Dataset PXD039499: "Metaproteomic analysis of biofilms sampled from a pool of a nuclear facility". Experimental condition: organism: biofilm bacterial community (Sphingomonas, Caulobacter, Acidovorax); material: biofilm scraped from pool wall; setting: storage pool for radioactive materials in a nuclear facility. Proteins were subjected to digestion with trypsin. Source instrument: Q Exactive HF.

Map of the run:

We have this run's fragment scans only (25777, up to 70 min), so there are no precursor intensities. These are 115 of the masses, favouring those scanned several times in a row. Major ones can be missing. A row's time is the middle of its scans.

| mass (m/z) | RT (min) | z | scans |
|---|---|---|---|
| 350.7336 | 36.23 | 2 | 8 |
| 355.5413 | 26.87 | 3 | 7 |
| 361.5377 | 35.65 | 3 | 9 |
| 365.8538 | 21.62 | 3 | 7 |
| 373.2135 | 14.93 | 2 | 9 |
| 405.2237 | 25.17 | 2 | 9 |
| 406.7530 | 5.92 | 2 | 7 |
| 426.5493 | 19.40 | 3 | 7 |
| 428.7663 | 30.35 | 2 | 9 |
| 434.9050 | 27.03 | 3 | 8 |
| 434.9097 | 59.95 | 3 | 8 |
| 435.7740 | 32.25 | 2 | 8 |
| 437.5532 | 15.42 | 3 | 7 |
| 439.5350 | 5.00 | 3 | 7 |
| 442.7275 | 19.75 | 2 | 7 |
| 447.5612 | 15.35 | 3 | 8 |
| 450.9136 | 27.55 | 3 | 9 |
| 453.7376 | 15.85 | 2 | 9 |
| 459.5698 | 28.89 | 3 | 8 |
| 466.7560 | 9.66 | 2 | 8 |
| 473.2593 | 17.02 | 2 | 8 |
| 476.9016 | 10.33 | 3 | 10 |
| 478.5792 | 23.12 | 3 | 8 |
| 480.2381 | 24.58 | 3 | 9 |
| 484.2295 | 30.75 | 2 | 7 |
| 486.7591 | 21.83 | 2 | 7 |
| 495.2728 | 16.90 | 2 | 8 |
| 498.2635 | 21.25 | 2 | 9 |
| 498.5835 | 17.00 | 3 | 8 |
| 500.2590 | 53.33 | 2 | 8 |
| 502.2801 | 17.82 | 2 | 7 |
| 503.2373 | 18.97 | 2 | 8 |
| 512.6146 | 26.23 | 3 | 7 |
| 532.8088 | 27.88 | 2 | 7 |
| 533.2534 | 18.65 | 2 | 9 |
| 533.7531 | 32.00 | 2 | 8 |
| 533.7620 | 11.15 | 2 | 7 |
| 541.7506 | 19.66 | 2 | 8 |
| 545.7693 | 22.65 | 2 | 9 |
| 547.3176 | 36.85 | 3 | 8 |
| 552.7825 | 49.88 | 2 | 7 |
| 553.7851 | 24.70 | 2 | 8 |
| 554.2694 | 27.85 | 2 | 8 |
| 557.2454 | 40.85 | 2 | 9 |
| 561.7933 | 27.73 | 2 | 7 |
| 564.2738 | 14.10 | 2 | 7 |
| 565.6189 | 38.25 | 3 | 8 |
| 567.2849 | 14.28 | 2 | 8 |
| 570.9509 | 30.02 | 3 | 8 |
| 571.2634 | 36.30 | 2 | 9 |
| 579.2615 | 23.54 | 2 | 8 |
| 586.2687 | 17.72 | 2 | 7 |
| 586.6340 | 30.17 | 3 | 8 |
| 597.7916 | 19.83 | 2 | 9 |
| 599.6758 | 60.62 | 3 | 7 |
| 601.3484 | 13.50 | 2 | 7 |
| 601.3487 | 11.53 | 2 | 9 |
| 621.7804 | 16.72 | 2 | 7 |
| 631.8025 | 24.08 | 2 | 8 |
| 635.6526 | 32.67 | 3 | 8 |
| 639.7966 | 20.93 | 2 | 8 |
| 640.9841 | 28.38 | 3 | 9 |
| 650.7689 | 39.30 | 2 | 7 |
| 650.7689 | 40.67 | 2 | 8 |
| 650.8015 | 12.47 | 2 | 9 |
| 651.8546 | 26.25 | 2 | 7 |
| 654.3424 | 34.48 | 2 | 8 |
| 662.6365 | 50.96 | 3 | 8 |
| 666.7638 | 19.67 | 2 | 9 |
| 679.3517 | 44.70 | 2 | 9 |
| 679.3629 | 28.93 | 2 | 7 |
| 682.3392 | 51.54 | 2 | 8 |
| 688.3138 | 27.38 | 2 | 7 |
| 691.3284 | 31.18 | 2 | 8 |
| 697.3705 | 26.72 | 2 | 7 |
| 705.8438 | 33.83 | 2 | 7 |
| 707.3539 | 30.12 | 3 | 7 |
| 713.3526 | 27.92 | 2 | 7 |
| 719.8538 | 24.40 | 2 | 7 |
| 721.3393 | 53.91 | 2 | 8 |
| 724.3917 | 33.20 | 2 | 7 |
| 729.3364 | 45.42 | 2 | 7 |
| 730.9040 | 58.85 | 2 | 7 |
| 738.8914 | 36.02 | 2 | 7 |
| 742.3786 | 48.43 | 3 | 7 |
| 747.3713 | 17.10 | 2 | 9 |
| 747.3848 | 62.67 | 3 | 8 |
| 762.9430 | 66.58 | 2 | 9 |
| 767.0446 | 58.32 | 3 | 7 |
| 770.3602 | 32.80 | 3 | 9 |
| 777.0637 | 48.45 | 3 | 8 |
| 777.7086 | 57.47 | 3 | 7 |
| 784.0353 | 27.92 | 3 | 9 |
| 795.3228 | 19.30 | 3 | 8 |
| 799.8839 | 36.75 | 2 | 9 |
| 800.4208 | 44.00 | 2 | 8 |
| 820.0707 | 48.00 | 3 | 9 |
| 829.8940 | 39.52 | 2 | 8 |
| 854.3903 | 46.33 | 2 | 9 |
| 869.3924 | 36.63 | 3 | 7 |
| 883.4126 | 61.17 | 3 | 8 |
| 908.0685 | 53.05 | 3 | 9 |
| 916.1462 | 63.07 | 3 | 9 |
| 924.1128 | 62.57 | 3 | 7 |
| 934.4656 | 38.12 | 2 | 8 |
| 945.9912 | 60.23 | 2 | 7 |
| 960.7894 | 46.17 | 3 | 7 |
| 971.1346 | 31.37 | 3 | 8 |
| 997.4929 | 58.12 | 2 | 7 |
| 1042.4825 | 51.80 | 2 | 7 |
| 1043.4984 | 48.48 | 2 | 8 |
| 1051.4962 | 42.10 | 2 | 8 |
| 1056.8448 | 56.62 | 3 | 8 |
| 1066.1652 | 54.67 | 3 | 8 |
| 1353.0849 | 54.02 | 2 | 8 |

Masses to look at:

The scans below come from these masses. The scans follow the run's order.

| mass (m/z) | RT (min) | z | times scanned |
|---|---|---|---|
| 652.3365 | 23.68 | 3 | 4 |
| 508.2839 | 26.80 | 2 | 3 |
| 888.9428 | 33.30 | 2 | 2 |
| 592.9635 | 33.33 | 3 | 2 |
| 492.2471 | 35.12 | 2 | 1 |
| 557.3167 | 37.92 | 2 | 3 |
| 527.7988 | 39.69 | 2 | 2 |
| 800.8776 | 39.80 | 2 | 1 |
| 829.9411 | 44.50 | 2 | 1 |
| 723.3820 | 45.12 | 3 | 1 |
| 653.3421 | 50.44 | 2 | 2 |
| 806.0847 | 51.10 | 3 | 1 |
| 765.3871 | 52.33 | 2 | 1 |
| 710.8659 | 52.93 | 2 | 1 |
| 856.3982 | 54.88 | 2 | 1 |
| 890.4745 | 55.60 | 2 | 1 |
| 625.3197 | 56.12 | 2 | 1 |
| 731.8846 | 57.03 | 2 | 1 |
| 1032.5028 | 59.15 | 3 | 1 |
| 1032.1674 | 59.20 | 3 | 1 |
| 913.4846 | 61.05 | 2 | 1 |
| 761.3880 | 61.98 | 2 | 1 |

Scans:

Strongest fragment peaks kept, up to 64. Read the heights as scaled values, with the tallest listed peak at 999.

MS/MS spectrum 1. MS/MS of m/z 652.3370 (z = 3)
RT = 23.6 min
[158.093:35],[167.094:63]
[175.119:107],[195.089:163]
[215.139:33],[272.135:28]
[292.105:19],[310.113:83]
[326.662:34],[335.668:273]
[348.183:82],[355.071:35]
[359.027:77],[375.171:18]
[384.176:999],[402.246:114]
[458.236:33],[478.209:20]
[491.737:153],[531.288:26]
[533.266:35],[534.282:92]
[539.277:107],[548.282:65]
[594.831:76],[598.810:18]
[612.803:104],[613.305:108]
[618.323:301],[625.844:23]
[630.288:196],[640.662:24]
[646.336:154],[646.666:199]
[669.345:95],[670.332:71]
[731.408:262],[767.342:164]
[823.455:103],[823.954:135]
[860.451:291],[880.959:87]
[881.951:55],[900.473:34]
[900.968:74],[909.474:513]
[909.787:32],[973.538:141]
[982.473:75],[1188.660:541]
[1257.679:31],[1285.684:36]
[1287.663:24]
Suggested sequence: no reliable match

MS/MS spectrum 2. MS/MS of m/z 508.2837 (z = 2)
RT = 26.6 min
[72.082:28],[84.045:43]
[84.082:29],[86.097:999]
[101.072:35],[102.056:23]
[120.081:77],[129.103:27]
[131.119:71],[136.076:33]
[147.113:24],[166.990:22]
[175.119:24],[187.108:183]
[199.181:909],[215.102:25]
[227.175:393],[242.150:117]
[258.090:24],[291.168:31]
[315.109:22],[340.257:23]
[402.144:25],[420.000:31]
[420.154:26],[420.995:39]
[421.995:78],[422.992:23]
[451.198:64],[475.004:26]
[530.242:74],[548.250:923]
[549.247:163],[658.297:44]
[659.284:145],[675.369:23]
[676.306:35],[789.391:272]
Suggested sequence: IILQPC[Carbamidomethyl]GSK
Confidence: 0.99
Fragment annotation: 84.05 (imm. Q-NH3), 84.08 (imm. K-NH3), 86.10 (imm. L/I), 101.07 (imm. Q), 129.10 (y(1)-H2O), 147.11 (y(1)), 199.18 (a(2)), 227.18 (b(2)), 242.15 (internal-LQ), 258.09 (internal-PC[Carbamidomethyl]), 291.17 (y(3)), 315.11 (internal-PC[Carbamidomethyl]G), 340.26 (b(3)), 402.14 (internal-PC[Carbamidomethyl]GS), 451.20 (y(4)), 530.24 (y(5)-H2O), 548.25 (y(5)), 658.30 (y(6)-H2O), 659.28 (y(6)-NH3), 676.31 (y(6)), 789.39 (y(7))

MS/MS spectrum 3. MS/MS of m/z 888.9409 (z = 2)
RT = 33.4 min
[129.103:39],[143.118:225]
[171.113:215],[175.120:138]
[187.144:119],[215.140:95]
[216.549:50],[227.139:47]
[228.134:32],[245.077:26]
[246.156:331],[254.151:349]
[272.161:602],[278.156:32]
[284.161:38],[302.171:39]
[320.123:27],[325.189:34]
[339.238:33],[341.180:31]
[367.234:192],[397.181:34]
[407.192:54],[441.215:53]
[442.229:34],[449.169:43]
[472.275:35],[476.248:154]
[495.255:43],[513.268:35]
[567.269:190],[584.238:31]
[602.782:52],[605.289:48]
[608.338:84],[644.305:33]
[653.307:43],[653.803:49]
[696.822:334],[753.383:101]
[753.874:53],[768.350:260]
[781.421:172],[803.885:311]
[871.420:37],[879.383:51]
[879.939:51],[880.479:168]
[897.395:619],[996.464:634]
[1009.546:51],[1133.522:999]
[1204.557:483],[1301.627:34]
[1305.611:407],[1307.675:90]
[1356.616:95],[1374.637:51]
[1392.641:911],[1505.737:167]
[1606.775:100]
Suggested sequence: GITISTAHVEYETEAR
Confidence: 0.99
Fragment annotation: 143.12 (a(2)), 171.11 (b(2)), 175.12 (y(1)), 187.14 (internal-IT-CO), 215.14 (internal-IT), 246.16 (y(2)), 254.15 (b(3)-H2O), 272.16 (b(3)), 284.16 (internal-TIS-H2O), 302.17 (internal-TIS), 367.23 (b(4)-H2O), 397.18 (internal-STAH), 472.28 (b(5)), 476.25 (y(4)), 567.27 (y(9)^2+), 602.78 (y(10)^2+), 605.29 (y(5)), 644.31 (y(11)-H2O^2+), 653.31 (y(11)^2+), 653.80 (y(11)^2+ isotope), 696.82 (y(12)^2+), 768.35 (y(6)), 781.42 (b(8)), 803.89 (y(14)^2+), 879.38 (y(7)-H2O), 879.94 (prec-H2O^2+), 880.48 (b(9)), 897.40 (y(7)), 996.46 (y(8)), 1009.55 (b(10)), 1133.52 (y(9)), 1204.56 (y(10)), 1301.63 (b(12)), 1305.61 (y(11)), 1374.64 (y(12)-H2O), 1392.64 (y(12)), 1505.74 (y(13)), 1606.78 (y(14))

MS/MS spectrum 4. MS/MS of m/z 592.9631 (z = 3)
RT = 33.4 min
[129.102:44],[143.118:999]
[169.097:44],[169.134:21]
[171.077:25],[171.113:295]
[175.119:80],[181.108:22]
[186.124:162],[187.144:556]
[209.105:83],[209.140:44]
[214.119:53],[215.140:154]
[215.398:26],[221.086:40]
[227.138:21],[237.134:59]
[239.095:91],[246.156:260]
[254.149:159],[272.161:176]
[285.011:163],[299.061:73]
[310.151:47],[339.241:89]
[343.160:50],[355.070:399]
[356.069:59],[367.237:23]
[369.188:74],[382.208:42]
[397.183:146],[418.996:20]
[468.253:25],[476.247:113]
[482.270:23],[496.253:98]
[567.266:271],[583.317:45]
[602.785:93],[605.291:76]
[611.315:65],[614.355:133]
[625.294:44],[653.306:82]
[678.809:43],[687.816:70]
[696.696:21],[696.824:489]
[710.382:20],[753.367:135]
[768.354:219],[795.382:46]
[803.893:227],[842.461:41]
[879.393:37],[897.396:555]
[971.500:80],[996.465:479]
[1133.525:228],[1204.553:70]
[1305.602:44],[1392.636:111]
The same neutral mass as scan 3, at another charge and at about the same time. The peaks in common include scan 3's y(9)^2+, y(10), y(10)^2+, y(11), y(11)^2+, y(12), y(12)^2+ and y(14)^2+.
Suggested sequence: GITISTAHVEYETEAR
Confidence: 0.99
Fragment annotation: 143.12 (a(2)), 171.11 (b(2)), 175.12 (y(1)), 181.11 (internal-AH-CO), 187.14 (internal-IT-CO), 209.11 (internal-AH), 209.14 (internal-HV-CO), 215.14 (internal-IT), 237.13 (internal-HV), 246.16 (y(2)), 254.15 (b(3)-H2O), 272.16 (b(3)), 310.15 (internal-TAH), 367.24 (b(4)-H2O), 382.21 (b(8)-H2O^2+), 397.18 (internal-STAH), 476.25 (y(4)), 567.27 (y(9)^2+), 602.79 (y(10)^2+), 605.29 (y(5)), 653.31 (y(11)^2+), 687.82 (y(12)-H2O^2+), 696.82 (y(12)^2+), 753.37 (y(13)^2+), 768.35 (y(6)), 795.38 (y(14)-NH3^2+), 803.89 (y(14)^2+), 879.39 (y(7)-H2O), 897.40 (y(7)), 996.47 (y(8)), 1133.53 (y(9)), 1204.55 (y(10)), 1305.60 (y(11)), 1392.64 (y(12))

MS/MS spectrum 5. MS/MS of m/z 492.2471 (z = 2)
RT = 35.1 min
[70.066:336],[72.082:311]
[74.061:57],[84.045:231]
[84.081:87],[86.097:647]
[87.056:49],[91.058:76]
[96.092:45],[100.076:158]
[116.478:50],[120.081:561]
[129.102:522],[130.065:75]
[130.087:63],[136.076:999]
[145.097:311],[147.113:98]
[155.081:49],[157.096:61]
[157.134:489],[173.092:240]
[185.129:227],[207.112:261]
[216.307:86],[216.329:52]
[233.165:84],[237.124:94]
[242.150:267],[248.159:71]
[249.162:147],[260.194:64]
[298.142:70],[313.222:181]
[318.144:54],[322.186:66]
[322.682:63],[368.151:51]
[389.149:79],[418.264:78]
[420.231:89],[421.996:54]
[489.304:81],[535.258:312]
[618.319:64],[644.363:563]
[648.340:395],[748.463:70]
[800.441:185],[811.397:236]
Suggested sequence: ATYLDC[Carbamidomethyl]IK
Confidence: 0.99
Fragment annotation: 74.06 (imm. T), 84.08 (imm. K-NH3), 86.10 (imm. L/I), 129.10 (y(1)-H2O), 130.09 (y(1)-NH3), 136.08 (imm. Y), 145.10 (a(2)), 147.11 (y(1)), 155.08 (b(2)-H2O), 173.09 (b(2)), 260.19 (y(2)), 318.14 (b(3)-H2O), 389.15 (internal-LDC[Carbamidomethyl]), 420.23 (y(3)), 535.26 (y(4)), 648.34 (y(5)), 811.40 (y(6))

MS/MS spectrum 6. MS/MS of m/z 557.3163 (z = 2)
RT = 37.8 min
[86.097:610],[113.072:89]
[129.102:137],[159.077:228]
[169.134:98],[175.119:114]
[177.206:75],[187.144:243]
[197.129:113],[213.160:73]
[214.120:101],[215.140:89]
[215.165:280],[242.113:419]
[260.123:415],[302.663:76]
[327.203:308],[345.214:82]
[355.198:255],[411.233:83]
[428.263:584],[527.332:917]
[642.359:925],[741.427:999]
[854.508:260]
Suggested sequence: TGTIVDVPVGR
Confidence: 0.99
Fragment annotation: 86.10 (imm. L/I), 159.08 (b(2)), 169.13 (internal-VP-CO), 175.12 (y(1)), 187.14 (internal-TI-CO), 197.13 (internal-VP), 213.16 (internal-IV), 215.14 (internal-TI), 242.11 (b(3)-H2O), 260.12 (b(3)), 355.20 (b(4)-H2O), 411.23 (y(4)-NH3), 428.26 (y(4)), 527.33 (y(5)), 642.36 (y(6)), 741.43 (y(7)), 854.51 (y(8))

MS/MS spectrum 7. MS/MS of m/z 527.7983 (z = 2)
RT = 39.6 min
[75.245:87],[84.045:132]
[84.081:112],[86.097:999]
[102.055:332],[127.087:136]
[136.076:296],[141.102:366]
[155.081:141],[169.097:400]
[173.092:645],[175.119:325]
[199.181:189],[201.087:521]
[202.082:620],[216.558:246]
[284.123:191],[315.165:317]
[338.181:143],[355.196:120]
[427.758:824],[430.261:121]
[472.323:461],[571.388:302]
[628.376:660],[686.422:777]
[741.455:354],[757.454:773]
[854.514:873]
Suggested sequence: AEPADVALLR
Confidence: 0.99
Fragment annotation: 84.05 (imm. E-H2O), 86.10 (imm. L/I), 102.06 (imm. E), 141.10 (internal-PA-CO), 169.10 (internal-PA), 173.09 (a(2)), 175.12 (y(1)), 201.09 (b(2)), 284.12 (internal-PAD), 427.76 (y(8)^2+), 472.32 (y(4)), 571.39 (y(5)), 686.42 (y(6)), 757.45 (y(7)), 854.51 (y(8))

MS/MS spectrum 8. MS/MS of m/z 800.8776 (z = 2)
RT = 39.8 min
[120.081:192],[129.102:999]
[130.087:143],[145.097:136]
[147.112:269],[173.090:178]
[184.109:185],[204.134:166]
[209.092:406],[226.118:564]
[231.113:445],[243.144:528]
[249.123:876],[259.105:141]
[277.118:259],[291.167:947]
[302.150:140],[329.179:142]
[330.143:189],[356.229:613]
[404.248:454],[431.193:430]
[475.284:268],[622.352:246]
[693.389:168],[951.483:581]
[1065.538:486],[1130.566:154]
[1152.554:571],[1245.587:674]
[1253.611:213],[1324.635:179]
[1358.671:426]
Suggested sequence: EFATSNGSNAFALSGK
Confidence: 0.90
Fragment annotation: 120.08 (imm. F), 129.10 (y(1)-H2O), 130.09 (y(1)-NH3), 145.10 (internal-AT-CO), 147.11 (y(1)), 173.09 (internal-AT), 204.13 (y(2)), 249.12 (a(2)), 259.11 (b(2)-H2O), 277.12 (b(2)), 291.17 (y(3)), 329.18 (internal-ALSG), 330.14 (b(3)-H2O), 404.25 (y(4)), 431.19 (b(4)-H2O), 475.28 (y(5)), 622.35 (y(6)), 693.39 (y(7)), 951.48 (y(10)), 1065.54 (y(11)), 1152.55 (y(12)), 1253.61 (y(13)), 1324.64 (y(14))

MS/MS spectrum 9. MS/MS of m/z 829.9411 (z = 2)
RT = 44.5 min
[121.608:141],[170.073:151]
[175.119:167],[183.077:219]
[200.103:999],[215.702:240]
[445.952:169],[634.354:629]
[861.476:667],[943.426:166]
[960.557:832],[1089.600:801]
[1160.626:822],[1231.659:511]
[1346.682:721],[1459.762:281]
Suggested sequence: AQLDAAEVNLGSTTIR
Confidence: 0.99
Fragment annotation: 175.12 (y(1)), 183.08 (b(2)-NH3), 200.10 (b(2)), 634.35 (y(6)), 861.48 (y(8)), 960.56 (y(9)), 1089.60 (y(10)), 1160.63 (y(11)), 1231.66 (y(12)), 1346.68 (y(13)), 1459.76 (y(14))

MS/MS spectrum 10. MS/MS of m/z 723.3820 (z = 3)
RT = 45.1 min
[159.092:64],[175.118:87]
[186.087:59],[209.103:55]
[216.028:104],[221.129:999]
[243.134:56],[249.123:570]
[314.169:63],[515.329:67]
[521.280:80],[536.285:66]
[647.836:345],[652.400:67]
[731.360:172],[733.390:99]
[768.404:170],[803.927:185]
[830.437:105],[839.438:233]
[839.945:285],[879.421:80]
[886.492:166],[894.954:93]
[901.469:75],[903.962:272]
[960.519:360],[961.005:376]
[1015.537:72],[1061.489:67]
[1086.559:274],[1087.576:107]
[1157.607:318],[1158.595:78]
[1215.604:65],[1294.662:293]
Suggested sequence: TFIEAAAGIHAAEAYHAGLVR
Confidence: 0.99
Fragment annotation: 175.12 (y(1)), 209.10 (internal-HA), 221.13 (a(2)), 243.13 (internal-IE), 249.12 (b(2)), 314.17 (internal-IEA), 515.33 (y(5)), 647.84 (y(12)^2+), 652.40 (y(6)), 768.40 (y(15)^2+), 803.93 (y(16)^2+), 830.44 (y(17)-H2O^2+), 839.44 (y(17)^2+), 839.95 (y(17)^2+ isotope), 886.49 (y(8)), 894.95 (y(18)-H2O^2+), 903.96 (y(18)^2+), 960.52 (y(19)^2+), 1015.54 (y(9)), 1086.56 (y(10)), 1157.61 (y(11)), 1294.66 (y(12))

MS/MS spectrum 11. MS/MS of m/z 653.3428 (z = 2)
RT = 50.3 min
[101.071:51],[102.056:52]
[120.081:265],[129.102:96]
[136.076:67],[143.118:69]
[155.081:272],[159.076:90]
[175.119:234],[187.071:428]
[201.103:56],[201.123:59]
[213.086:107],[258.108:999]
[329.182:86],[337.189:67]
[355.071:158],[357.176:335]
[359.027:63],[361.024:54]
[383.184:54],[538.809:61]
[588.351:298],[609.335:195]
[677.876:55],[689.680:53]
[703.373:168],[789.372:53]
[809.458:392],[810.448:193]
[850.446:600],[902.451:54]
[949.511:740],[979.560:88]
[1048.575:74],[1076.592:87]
Suggested sequence: DAAVVFDATLQR
Confidence: 0.99
Fragment annotation: 101.07 (imm. Q), 120.08 (imm. F), 159.08 (a(2)), 175.12 (y(1)), 187.07 (b(2)), 258.11 (b(3)), 329.18 (a(4)), 357.18 (b(4)), 588.35 (y(5)), 703.37 (y(6)), 789.37 (b(8)), 850.45 (y(7)), 949.51 (y(8)), 1048.58 (y(9))

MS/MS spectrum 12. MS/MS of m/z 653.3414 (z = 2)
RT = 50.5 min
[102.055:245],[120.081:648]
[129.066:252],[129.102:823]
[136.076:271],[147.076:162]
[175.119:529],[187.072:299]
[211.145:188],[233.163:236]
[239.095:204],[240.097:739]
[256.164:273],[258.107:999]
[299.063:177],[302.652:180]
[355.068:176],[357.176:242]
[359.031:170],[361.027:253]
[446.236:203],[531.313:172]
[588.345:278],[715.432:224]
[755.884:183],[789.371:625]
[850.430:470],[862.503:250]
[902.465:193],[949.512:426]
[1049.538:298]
Same precursor as scan 11 and at about the same time. The peaks in common include scan 11's b(2), b(3), b(4), b(8), y(1), y(5), y(7) and y(8).
Suggested sequence: DAAVVFDATLQR
Confidence: 0.99
Fragment annotation: 120.08 (imm. F), 175.12 (y(1)), 187.07 (b(2)), 240.10 (b(3)-H2O), 258.11 (b(3)), 357.18 (b(4)), 588.35 (y(5)), 789.37 (b(8)), 850.43 (y(7)), 949.51 (y(8))

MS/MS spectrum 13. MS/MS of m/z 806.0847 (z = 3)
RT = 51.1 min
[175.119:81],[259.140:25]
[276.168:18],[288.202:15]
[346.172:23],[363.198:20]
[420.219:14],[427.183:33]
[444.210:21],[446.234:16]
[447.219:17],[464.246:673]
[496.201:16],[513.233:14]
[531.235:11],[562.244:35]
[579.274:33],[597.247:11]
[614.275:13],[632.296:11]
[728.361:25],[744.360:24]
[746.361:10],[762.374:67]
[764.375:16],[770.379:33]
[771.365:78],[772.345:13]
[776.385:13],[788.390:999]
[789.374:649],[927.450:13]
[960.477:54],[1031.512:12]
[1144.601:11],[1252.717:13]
Suggested sequence: VTQGSAPATNPFVLAPNTSGTDIR via the M+2 peak
Confidence: 0.90
Fragment annotation: 175.12 (y(1)), 288.20 (y(2)), 927.45 (b(10)), 960.48 (y(9)), 1031.51 (y(10)), 1144.60 (y(11))

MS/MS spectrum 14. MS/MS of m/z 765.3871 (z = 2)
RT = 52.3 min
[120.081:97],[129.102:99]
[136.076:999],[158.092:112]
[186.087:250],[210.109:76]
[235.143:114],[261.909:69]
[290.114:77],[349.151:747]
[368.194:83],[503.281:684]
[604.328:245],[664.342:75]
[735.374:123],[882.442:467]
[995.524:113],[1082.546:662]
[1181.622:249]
Suggested sequence: NAYVSIFMTPSTAK
Confidence: 0.99
Fragment annotation: 120.08 (imm. F), 129.10 (y(1)-H2O), 136.08 (imm. Y), 158.09 (a(2)), 186.09 (b(2)), 349.15 (b(3)), 368.19 (y(7)^2+), 503.28 (y(5)), 604.33 (y(6)), 664.34 (y(12)-NH3^2+), 735.37 (y(7)), 882.44 (y(8)), 995.52 (y(9)), 1082.55 (y(10)), 1181.62 (y(11))

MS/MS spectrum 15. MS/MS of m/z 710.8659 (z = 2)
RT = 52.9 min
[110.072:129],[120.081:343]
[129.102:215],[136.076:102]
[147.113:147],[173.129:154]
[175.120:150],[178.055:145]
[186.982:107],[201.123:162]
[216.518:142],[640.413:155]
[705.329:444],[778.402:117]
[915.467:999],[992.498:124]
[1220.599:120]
Suggested sequence: VTGFTPLPNFDGR
Confidence: 0.80
Fragment annotation: 120.08 (imm. F), 173.13 (a(2)), 175.12 (y(1)), 201.12 (b(2)), 705.33 (y(6)), 915.47 (y(8)), 1220.60 (y(11))

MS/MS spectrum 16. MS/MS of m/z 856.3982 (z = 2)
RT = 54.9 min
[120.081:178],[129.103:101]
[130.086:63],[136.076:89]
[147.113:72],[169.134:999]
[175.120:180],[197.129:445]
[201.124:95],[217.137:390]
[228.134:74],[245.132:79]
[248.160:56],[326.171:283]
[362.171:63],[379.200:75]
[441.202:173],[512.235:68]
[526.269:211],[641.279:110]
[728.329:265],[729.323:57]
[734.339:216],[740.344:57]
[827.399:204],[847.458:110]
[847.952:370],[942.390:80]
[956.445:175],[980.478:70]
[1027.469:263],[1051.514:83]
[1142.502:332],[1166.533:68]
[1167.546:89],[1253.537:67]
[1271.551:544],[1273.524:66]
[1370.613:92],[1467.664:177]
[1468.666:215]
Suggested sequence: IMPVEDAEVSDFMTK
Confidence: 0.99
Fragment annotation: 120.08 (imm. F), 129.10 (y(1)-H2O), 130.09 (y(1)-NH3), 147.11 (y(1)), 169.13 (internal-PV-CO), 197.13 (internal-PV), 217.14 (a(2)), 245.13 (b(2)), 248.16 (y(2)), 326.17 (internal-PVE), 362.17 (y(3)-NH3), 379.20 (y(3)), 512.24 (internal-PVEDA), 526.27 (y(4)), 641.28 (internal-PVEDAE), 728.33 (y(6)), 734.34 (y(13)^2+), 827.40 (y(7)), 956.45 (y(8)), 1027.47 (y(9)), 1142.50 (y(10)), 1253.54 (y(11)-H2O), 1271.55 (y(11)), 1370.61 (y(12)), 1467.66 (y(13)), 1468.67 (y(13) isotope)

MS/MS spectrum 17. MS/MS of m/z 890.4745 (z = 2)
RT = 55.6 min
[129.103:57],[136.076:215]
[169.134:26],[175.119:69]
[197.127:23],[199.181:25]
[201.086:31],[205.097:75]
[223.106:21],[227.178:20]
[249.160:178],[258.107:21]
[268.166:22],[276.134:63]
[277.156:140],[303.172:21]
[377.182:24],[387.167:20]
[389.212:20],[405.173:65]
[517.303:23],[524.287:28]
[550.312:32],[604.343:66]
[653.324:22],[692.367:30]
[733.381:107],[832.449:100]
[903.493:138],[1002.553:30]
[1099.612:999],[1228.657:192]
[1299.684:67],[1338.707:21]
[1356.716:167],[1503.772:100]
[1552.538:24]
Suggested sequence: YLFGAEPVAVESAVATR
Confidence: 0.90
Fragment annotation: 136.08 (imm. Y), 169.13 (internal-PV-CO), 175.12 (y(1)), 197.13 (internal-PV), 201.09 (internal-AE), 205.10 (internal-FG), 249.16 (a(2)), 258.11 (internal-GAE), 268.17 (internal-PVA), 276.13 (internal-FGA), 277.16 (b(2)), 517.30 (y(5)), 550.31 (y(11)^2+), 604.34 (y(6)), 733.38 (y(7)), 832.45 (y(8)), 903.49 (y(9)), 1002.55 (y(10)), 1099.61 (y(11)), 1228.66 (y(12)), 1299.68 (y(13)), 1338.71 (y(14)-H2O), 1356.72 (y(14)), 1503.77 (y(15))

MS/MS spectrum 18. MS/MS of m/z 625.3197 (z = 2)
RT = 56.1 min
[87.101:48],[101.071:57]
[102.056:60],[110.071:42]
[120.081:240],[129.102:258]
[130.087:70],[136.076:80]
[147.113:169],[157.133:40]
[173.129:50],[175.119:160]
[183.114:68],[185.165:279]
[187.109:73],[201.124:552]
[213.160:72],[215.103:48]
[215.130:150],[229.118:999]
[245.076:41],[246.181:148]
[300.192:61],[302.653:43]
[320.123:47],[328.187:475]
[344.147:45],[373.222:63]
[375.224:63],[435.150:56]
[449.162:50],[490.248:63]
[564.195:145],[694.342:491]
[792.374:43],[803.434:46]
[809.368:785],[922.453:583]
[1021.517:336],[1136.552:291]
Suggested sequence: IDVLDGFDEVK
Confidence: 0.99
Fragment annotation: 102.06 (imm. E), 120.08 (imm. F), 129.10 (y(1)-H2O), 130.09 (y(1)-NH3), 147.11 (y(1)), 185.17 (internal-VL-CO), 187.11 (internal-DV-CO), 201.12 (a(2)), 213.16 (internal-VL), 215.10 (internal-DV), 229.12 (b(2)), 245.08 (internal-DE), 246.18 (y(2)), 300.19 (a(3)), 320.12 (internal-DGF), 328.19 (b(3)), 344.15 (internal-DEV), 375.22 (y(3)), 435.15 (internal-DGFD), 490.25 (y(4)), 694.34 (y(6)), 809.37 (y(7)), 922.45 (y(8)), 1021.52 (y(9)), 1136.55 (y(10))

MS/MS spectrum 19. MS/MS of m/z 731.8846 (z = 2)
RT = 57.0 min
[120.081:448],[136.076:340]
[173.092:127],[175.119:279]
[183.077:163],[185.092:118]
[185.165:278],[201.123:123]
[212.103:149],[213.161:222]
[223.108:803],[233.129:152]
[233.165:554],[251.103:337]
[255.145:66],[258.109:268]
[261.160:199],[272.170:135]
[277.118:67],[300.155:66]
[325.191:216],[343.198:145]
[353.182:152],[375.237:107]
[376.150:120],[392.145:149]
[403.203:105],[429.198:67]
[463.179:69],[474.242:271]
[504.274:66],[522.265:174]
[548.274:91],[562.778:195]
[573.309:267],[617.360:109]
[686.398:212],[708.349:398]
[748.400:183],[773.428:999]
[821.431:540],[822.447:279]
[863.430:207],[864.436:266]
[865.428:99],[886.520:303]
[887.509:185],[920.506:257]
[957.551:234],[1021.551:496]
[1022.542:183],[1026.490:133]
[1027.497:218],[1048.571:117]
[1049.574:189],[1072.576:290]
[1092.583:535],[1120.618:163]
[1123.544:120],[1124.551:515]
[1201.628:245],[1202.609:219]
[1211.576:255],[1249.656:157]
Suggested sequence: EAGLATVIWSYPR
Confidence: 0.90
Fragment annotation: 136.08 (imm. Y), 173.09 (a(2)), 175.12 (y(1)), 183.08 (b(2)-H2O), 255.15 (y(2)-NH3), 258.11 (b(3)), 272.17 (y(2)), 343.20 (internal-GLAT), 353.18 (b(4)-H2O), 522.27 (y(4)), 708.35 (y(5)), 821.43 (y(6)), 920.51 (y(7)), 1021.55 (y(8)), 1092.58 (y(9))
Likely interfering peptide: SYSPYDMLESIR (2+, m/z 730.84): 251.10 (b(2)), 375.24 (y(3)), 617.36 (y(5)), 748.40 (y(6)), 863.43 (y(7)), 1026.49 (y(8)), 1123.54 (y(9))

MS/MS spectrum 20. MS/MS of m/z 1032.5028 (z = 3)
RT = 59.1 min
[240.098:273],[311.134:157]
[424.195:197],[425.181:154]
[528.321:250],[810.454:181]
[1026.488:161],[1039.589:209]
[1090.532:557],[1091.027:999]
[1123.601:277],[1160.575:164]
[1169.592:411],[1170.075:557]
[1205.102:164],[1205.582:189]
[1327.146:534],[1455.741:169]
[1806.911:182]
Suggested sequence: QQANPFAGTPFEGFFGQFGGQAGPQPQKR via the M+1 peak
Confidence: 0.90
Fragment annotation: 240.10 (b(2)-NH3), 311.13 (b(3)-NH3), 424.20 (b(4)-H2O), 425.18 (b(4)-NH3), 528.32 (y(4)), 810.45 (y(7)), 1026.49 (prec-NH3^3+), 1090.53 (y(20)^2+), 1091.03 (y(20)^2+ isotope), 1123.60 (y(11)), 1160.58 (y(22)-H2O^2+), 1169.59 (y(22)^2+), 1205.10 (y(23)^2+), 1327.15 (y(25)^2+), 1455.74 (y(14)), 1806.91 (y(17))

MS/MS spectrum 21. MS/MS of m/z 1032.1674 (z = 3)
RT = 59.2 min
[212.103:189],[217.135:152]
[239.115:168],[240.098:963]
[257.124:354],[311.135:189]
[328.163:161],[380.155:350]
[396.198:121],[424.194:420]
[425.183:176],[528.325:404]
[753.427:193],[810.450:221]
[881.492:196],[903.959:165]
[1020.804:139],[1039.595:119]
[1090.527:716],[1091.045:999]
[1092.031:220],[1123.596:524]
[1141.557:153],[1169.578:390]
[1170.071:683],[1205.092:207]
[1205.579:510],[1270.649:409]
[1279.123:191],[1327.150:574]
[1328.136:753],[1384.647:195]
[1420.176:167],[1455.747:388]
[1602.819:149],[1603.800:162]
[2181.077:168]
Suggested sequence: QQANPFAGTPFEGFFGQFGGQAGPQPQKR
Confidence: 0.99
Fragment annotation: 212.10 (internal-NP), 239.12 (b(2)-H2O), 240.10 (b(2)-NH3), 257.12 (b(2)), 311.14 (b(3)-NH3), 328.16 (b(3)), 424.19 (b(4)-H2O), 425.18 (b(4)-NH3), 528.33 (y(4)), 753.43 (y(6)), 810.45 (y(7)), 881.49 (y(8)), 903.96 (y(17)^2+), 1090.53 (y(20)^2+), 1123.60 (y(11)), 1141.56 (b(11)-H2O), 1169.58 (y(22)^2+), 1170.07 (y(22)^2+ isotope), 1205.09 (y(23)^2+), 1270.65 (y(12)), 1327.15 (y(25)^2+), 1455.75 (y(14)), 1602.82 (y(15))

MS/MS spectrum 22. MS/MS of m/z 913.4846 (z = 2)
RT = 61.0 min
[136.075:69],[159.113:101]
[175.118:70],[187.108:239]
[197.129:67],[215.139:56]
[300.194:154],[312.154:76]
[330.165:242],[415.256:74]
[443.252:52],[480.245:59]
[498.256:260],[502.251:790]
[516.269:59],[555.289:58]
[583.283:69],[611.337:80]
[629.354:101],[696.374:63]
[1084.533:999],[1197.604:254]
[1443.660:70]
Suggested sequence: SVLTDILPEGWLPEEK
Confidence: 0.90
Fragment annotation: 159.11 (a(2)), 187.11 (b(2)), 197.13 (internal-LT-H2O), 215.14 (internal-LT), 300.19 (b(3)), 312.15 (internal-LTD-H2O), 330.17 (internal-LTD), 443.25 (internal-LTDI), 498.26 (b(5)-H2O), 502.25 (y(4)), 516.27 (b(5)), 611.34 (b(6)-H2O), 629.35 (b(6)), 1084.53 (y(9)), 1197.60 (y(10))

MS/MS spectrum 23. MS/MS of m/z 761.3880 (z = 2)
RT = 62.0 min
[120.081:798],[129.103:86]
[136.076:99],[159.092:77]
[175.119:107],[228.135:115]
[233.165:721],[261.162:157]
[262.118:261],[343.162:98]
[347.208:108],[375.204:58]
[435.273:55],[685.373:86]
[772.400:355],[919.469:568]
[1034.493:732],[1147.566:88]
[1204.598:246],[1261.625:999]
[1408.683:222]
Suggested sequence: IFGGLDFSSYFLR
Confidence: 0.99
Fragment annotation: 120.08 (imm. F), 136.08 (imm. Y), 175.12 (y(1)), 228.14 (internal-GGL), 233.17 (a(2)), 261.16 (b(2)), 262.12 (internal-FGG), 343.16 (internal-GGLD), 347.21 (a(4)), 375.20 (b(4)), 435.27 (y(3)), 685.37 (y(5)), 772.40 (y(6)), 919.47 (y(7)), 1034.49 (y(8)), 1147.57 (y(9)), 1204.60 (y(10)), 1261.63 (y(11)), 1408.68 (y(12))

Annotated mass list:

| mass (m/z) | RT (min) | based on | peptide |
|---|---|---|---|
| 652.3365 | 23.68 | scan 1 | unknown |
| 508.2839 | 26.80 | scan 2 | IILQPC[Carbamidomethyl]GSK |
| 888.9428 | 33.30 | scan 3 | GITISTAHVEYETEAR |
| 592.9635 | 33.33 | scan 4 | GITISTAHVEYETEAR |
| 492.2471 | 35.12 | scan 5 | ATYLDC[Carbamidomethyl]IK |
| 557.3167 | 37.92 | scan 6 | TGTIVDVPVGR |
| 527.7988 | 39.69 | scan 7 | AEPADVALLR |
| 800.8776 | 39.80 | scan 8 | EFATSNGSNAFALSGK |
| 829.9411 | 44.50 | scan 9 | AQLDAAEVNLGSTTIR |
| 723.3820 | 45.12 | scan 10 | TFIEAAAGIHAAEAYHAGLVR |
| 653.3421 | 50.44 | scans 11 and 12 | DAAVVFDATLQR |
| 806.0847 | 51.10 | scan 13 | VTQGSAPATNPFVLAPNTSGTDIR via the M+2 peak |
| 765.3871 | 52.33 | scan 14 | NAYVSIFMTPSTAK |
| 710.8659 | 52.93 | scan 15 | VTGFTPLPNFDGR (uncertain) |
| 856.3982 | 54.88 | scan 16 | IMPVEDAEVSDFMTK |
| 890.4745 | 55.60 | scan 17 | YLFGAEPVAVESAVATR |
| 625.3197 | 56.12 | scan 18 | IDVLDGFDEVK |
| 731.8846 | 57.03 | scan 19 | EAGLATVIWSYPR |
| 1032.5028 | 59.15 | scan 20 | QQANPFAGTPFEGFFGQFGGQAGPQPQKR via the M+1 peak |
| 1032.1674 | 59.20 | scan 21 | QQANPFAGTPFEGFFGQFGGQAGPQPQKR |
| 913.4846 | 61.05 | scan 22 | SVLTDILPEGWLPEEK |
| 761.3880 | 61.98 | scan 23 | IFGGLDFSSYFLR |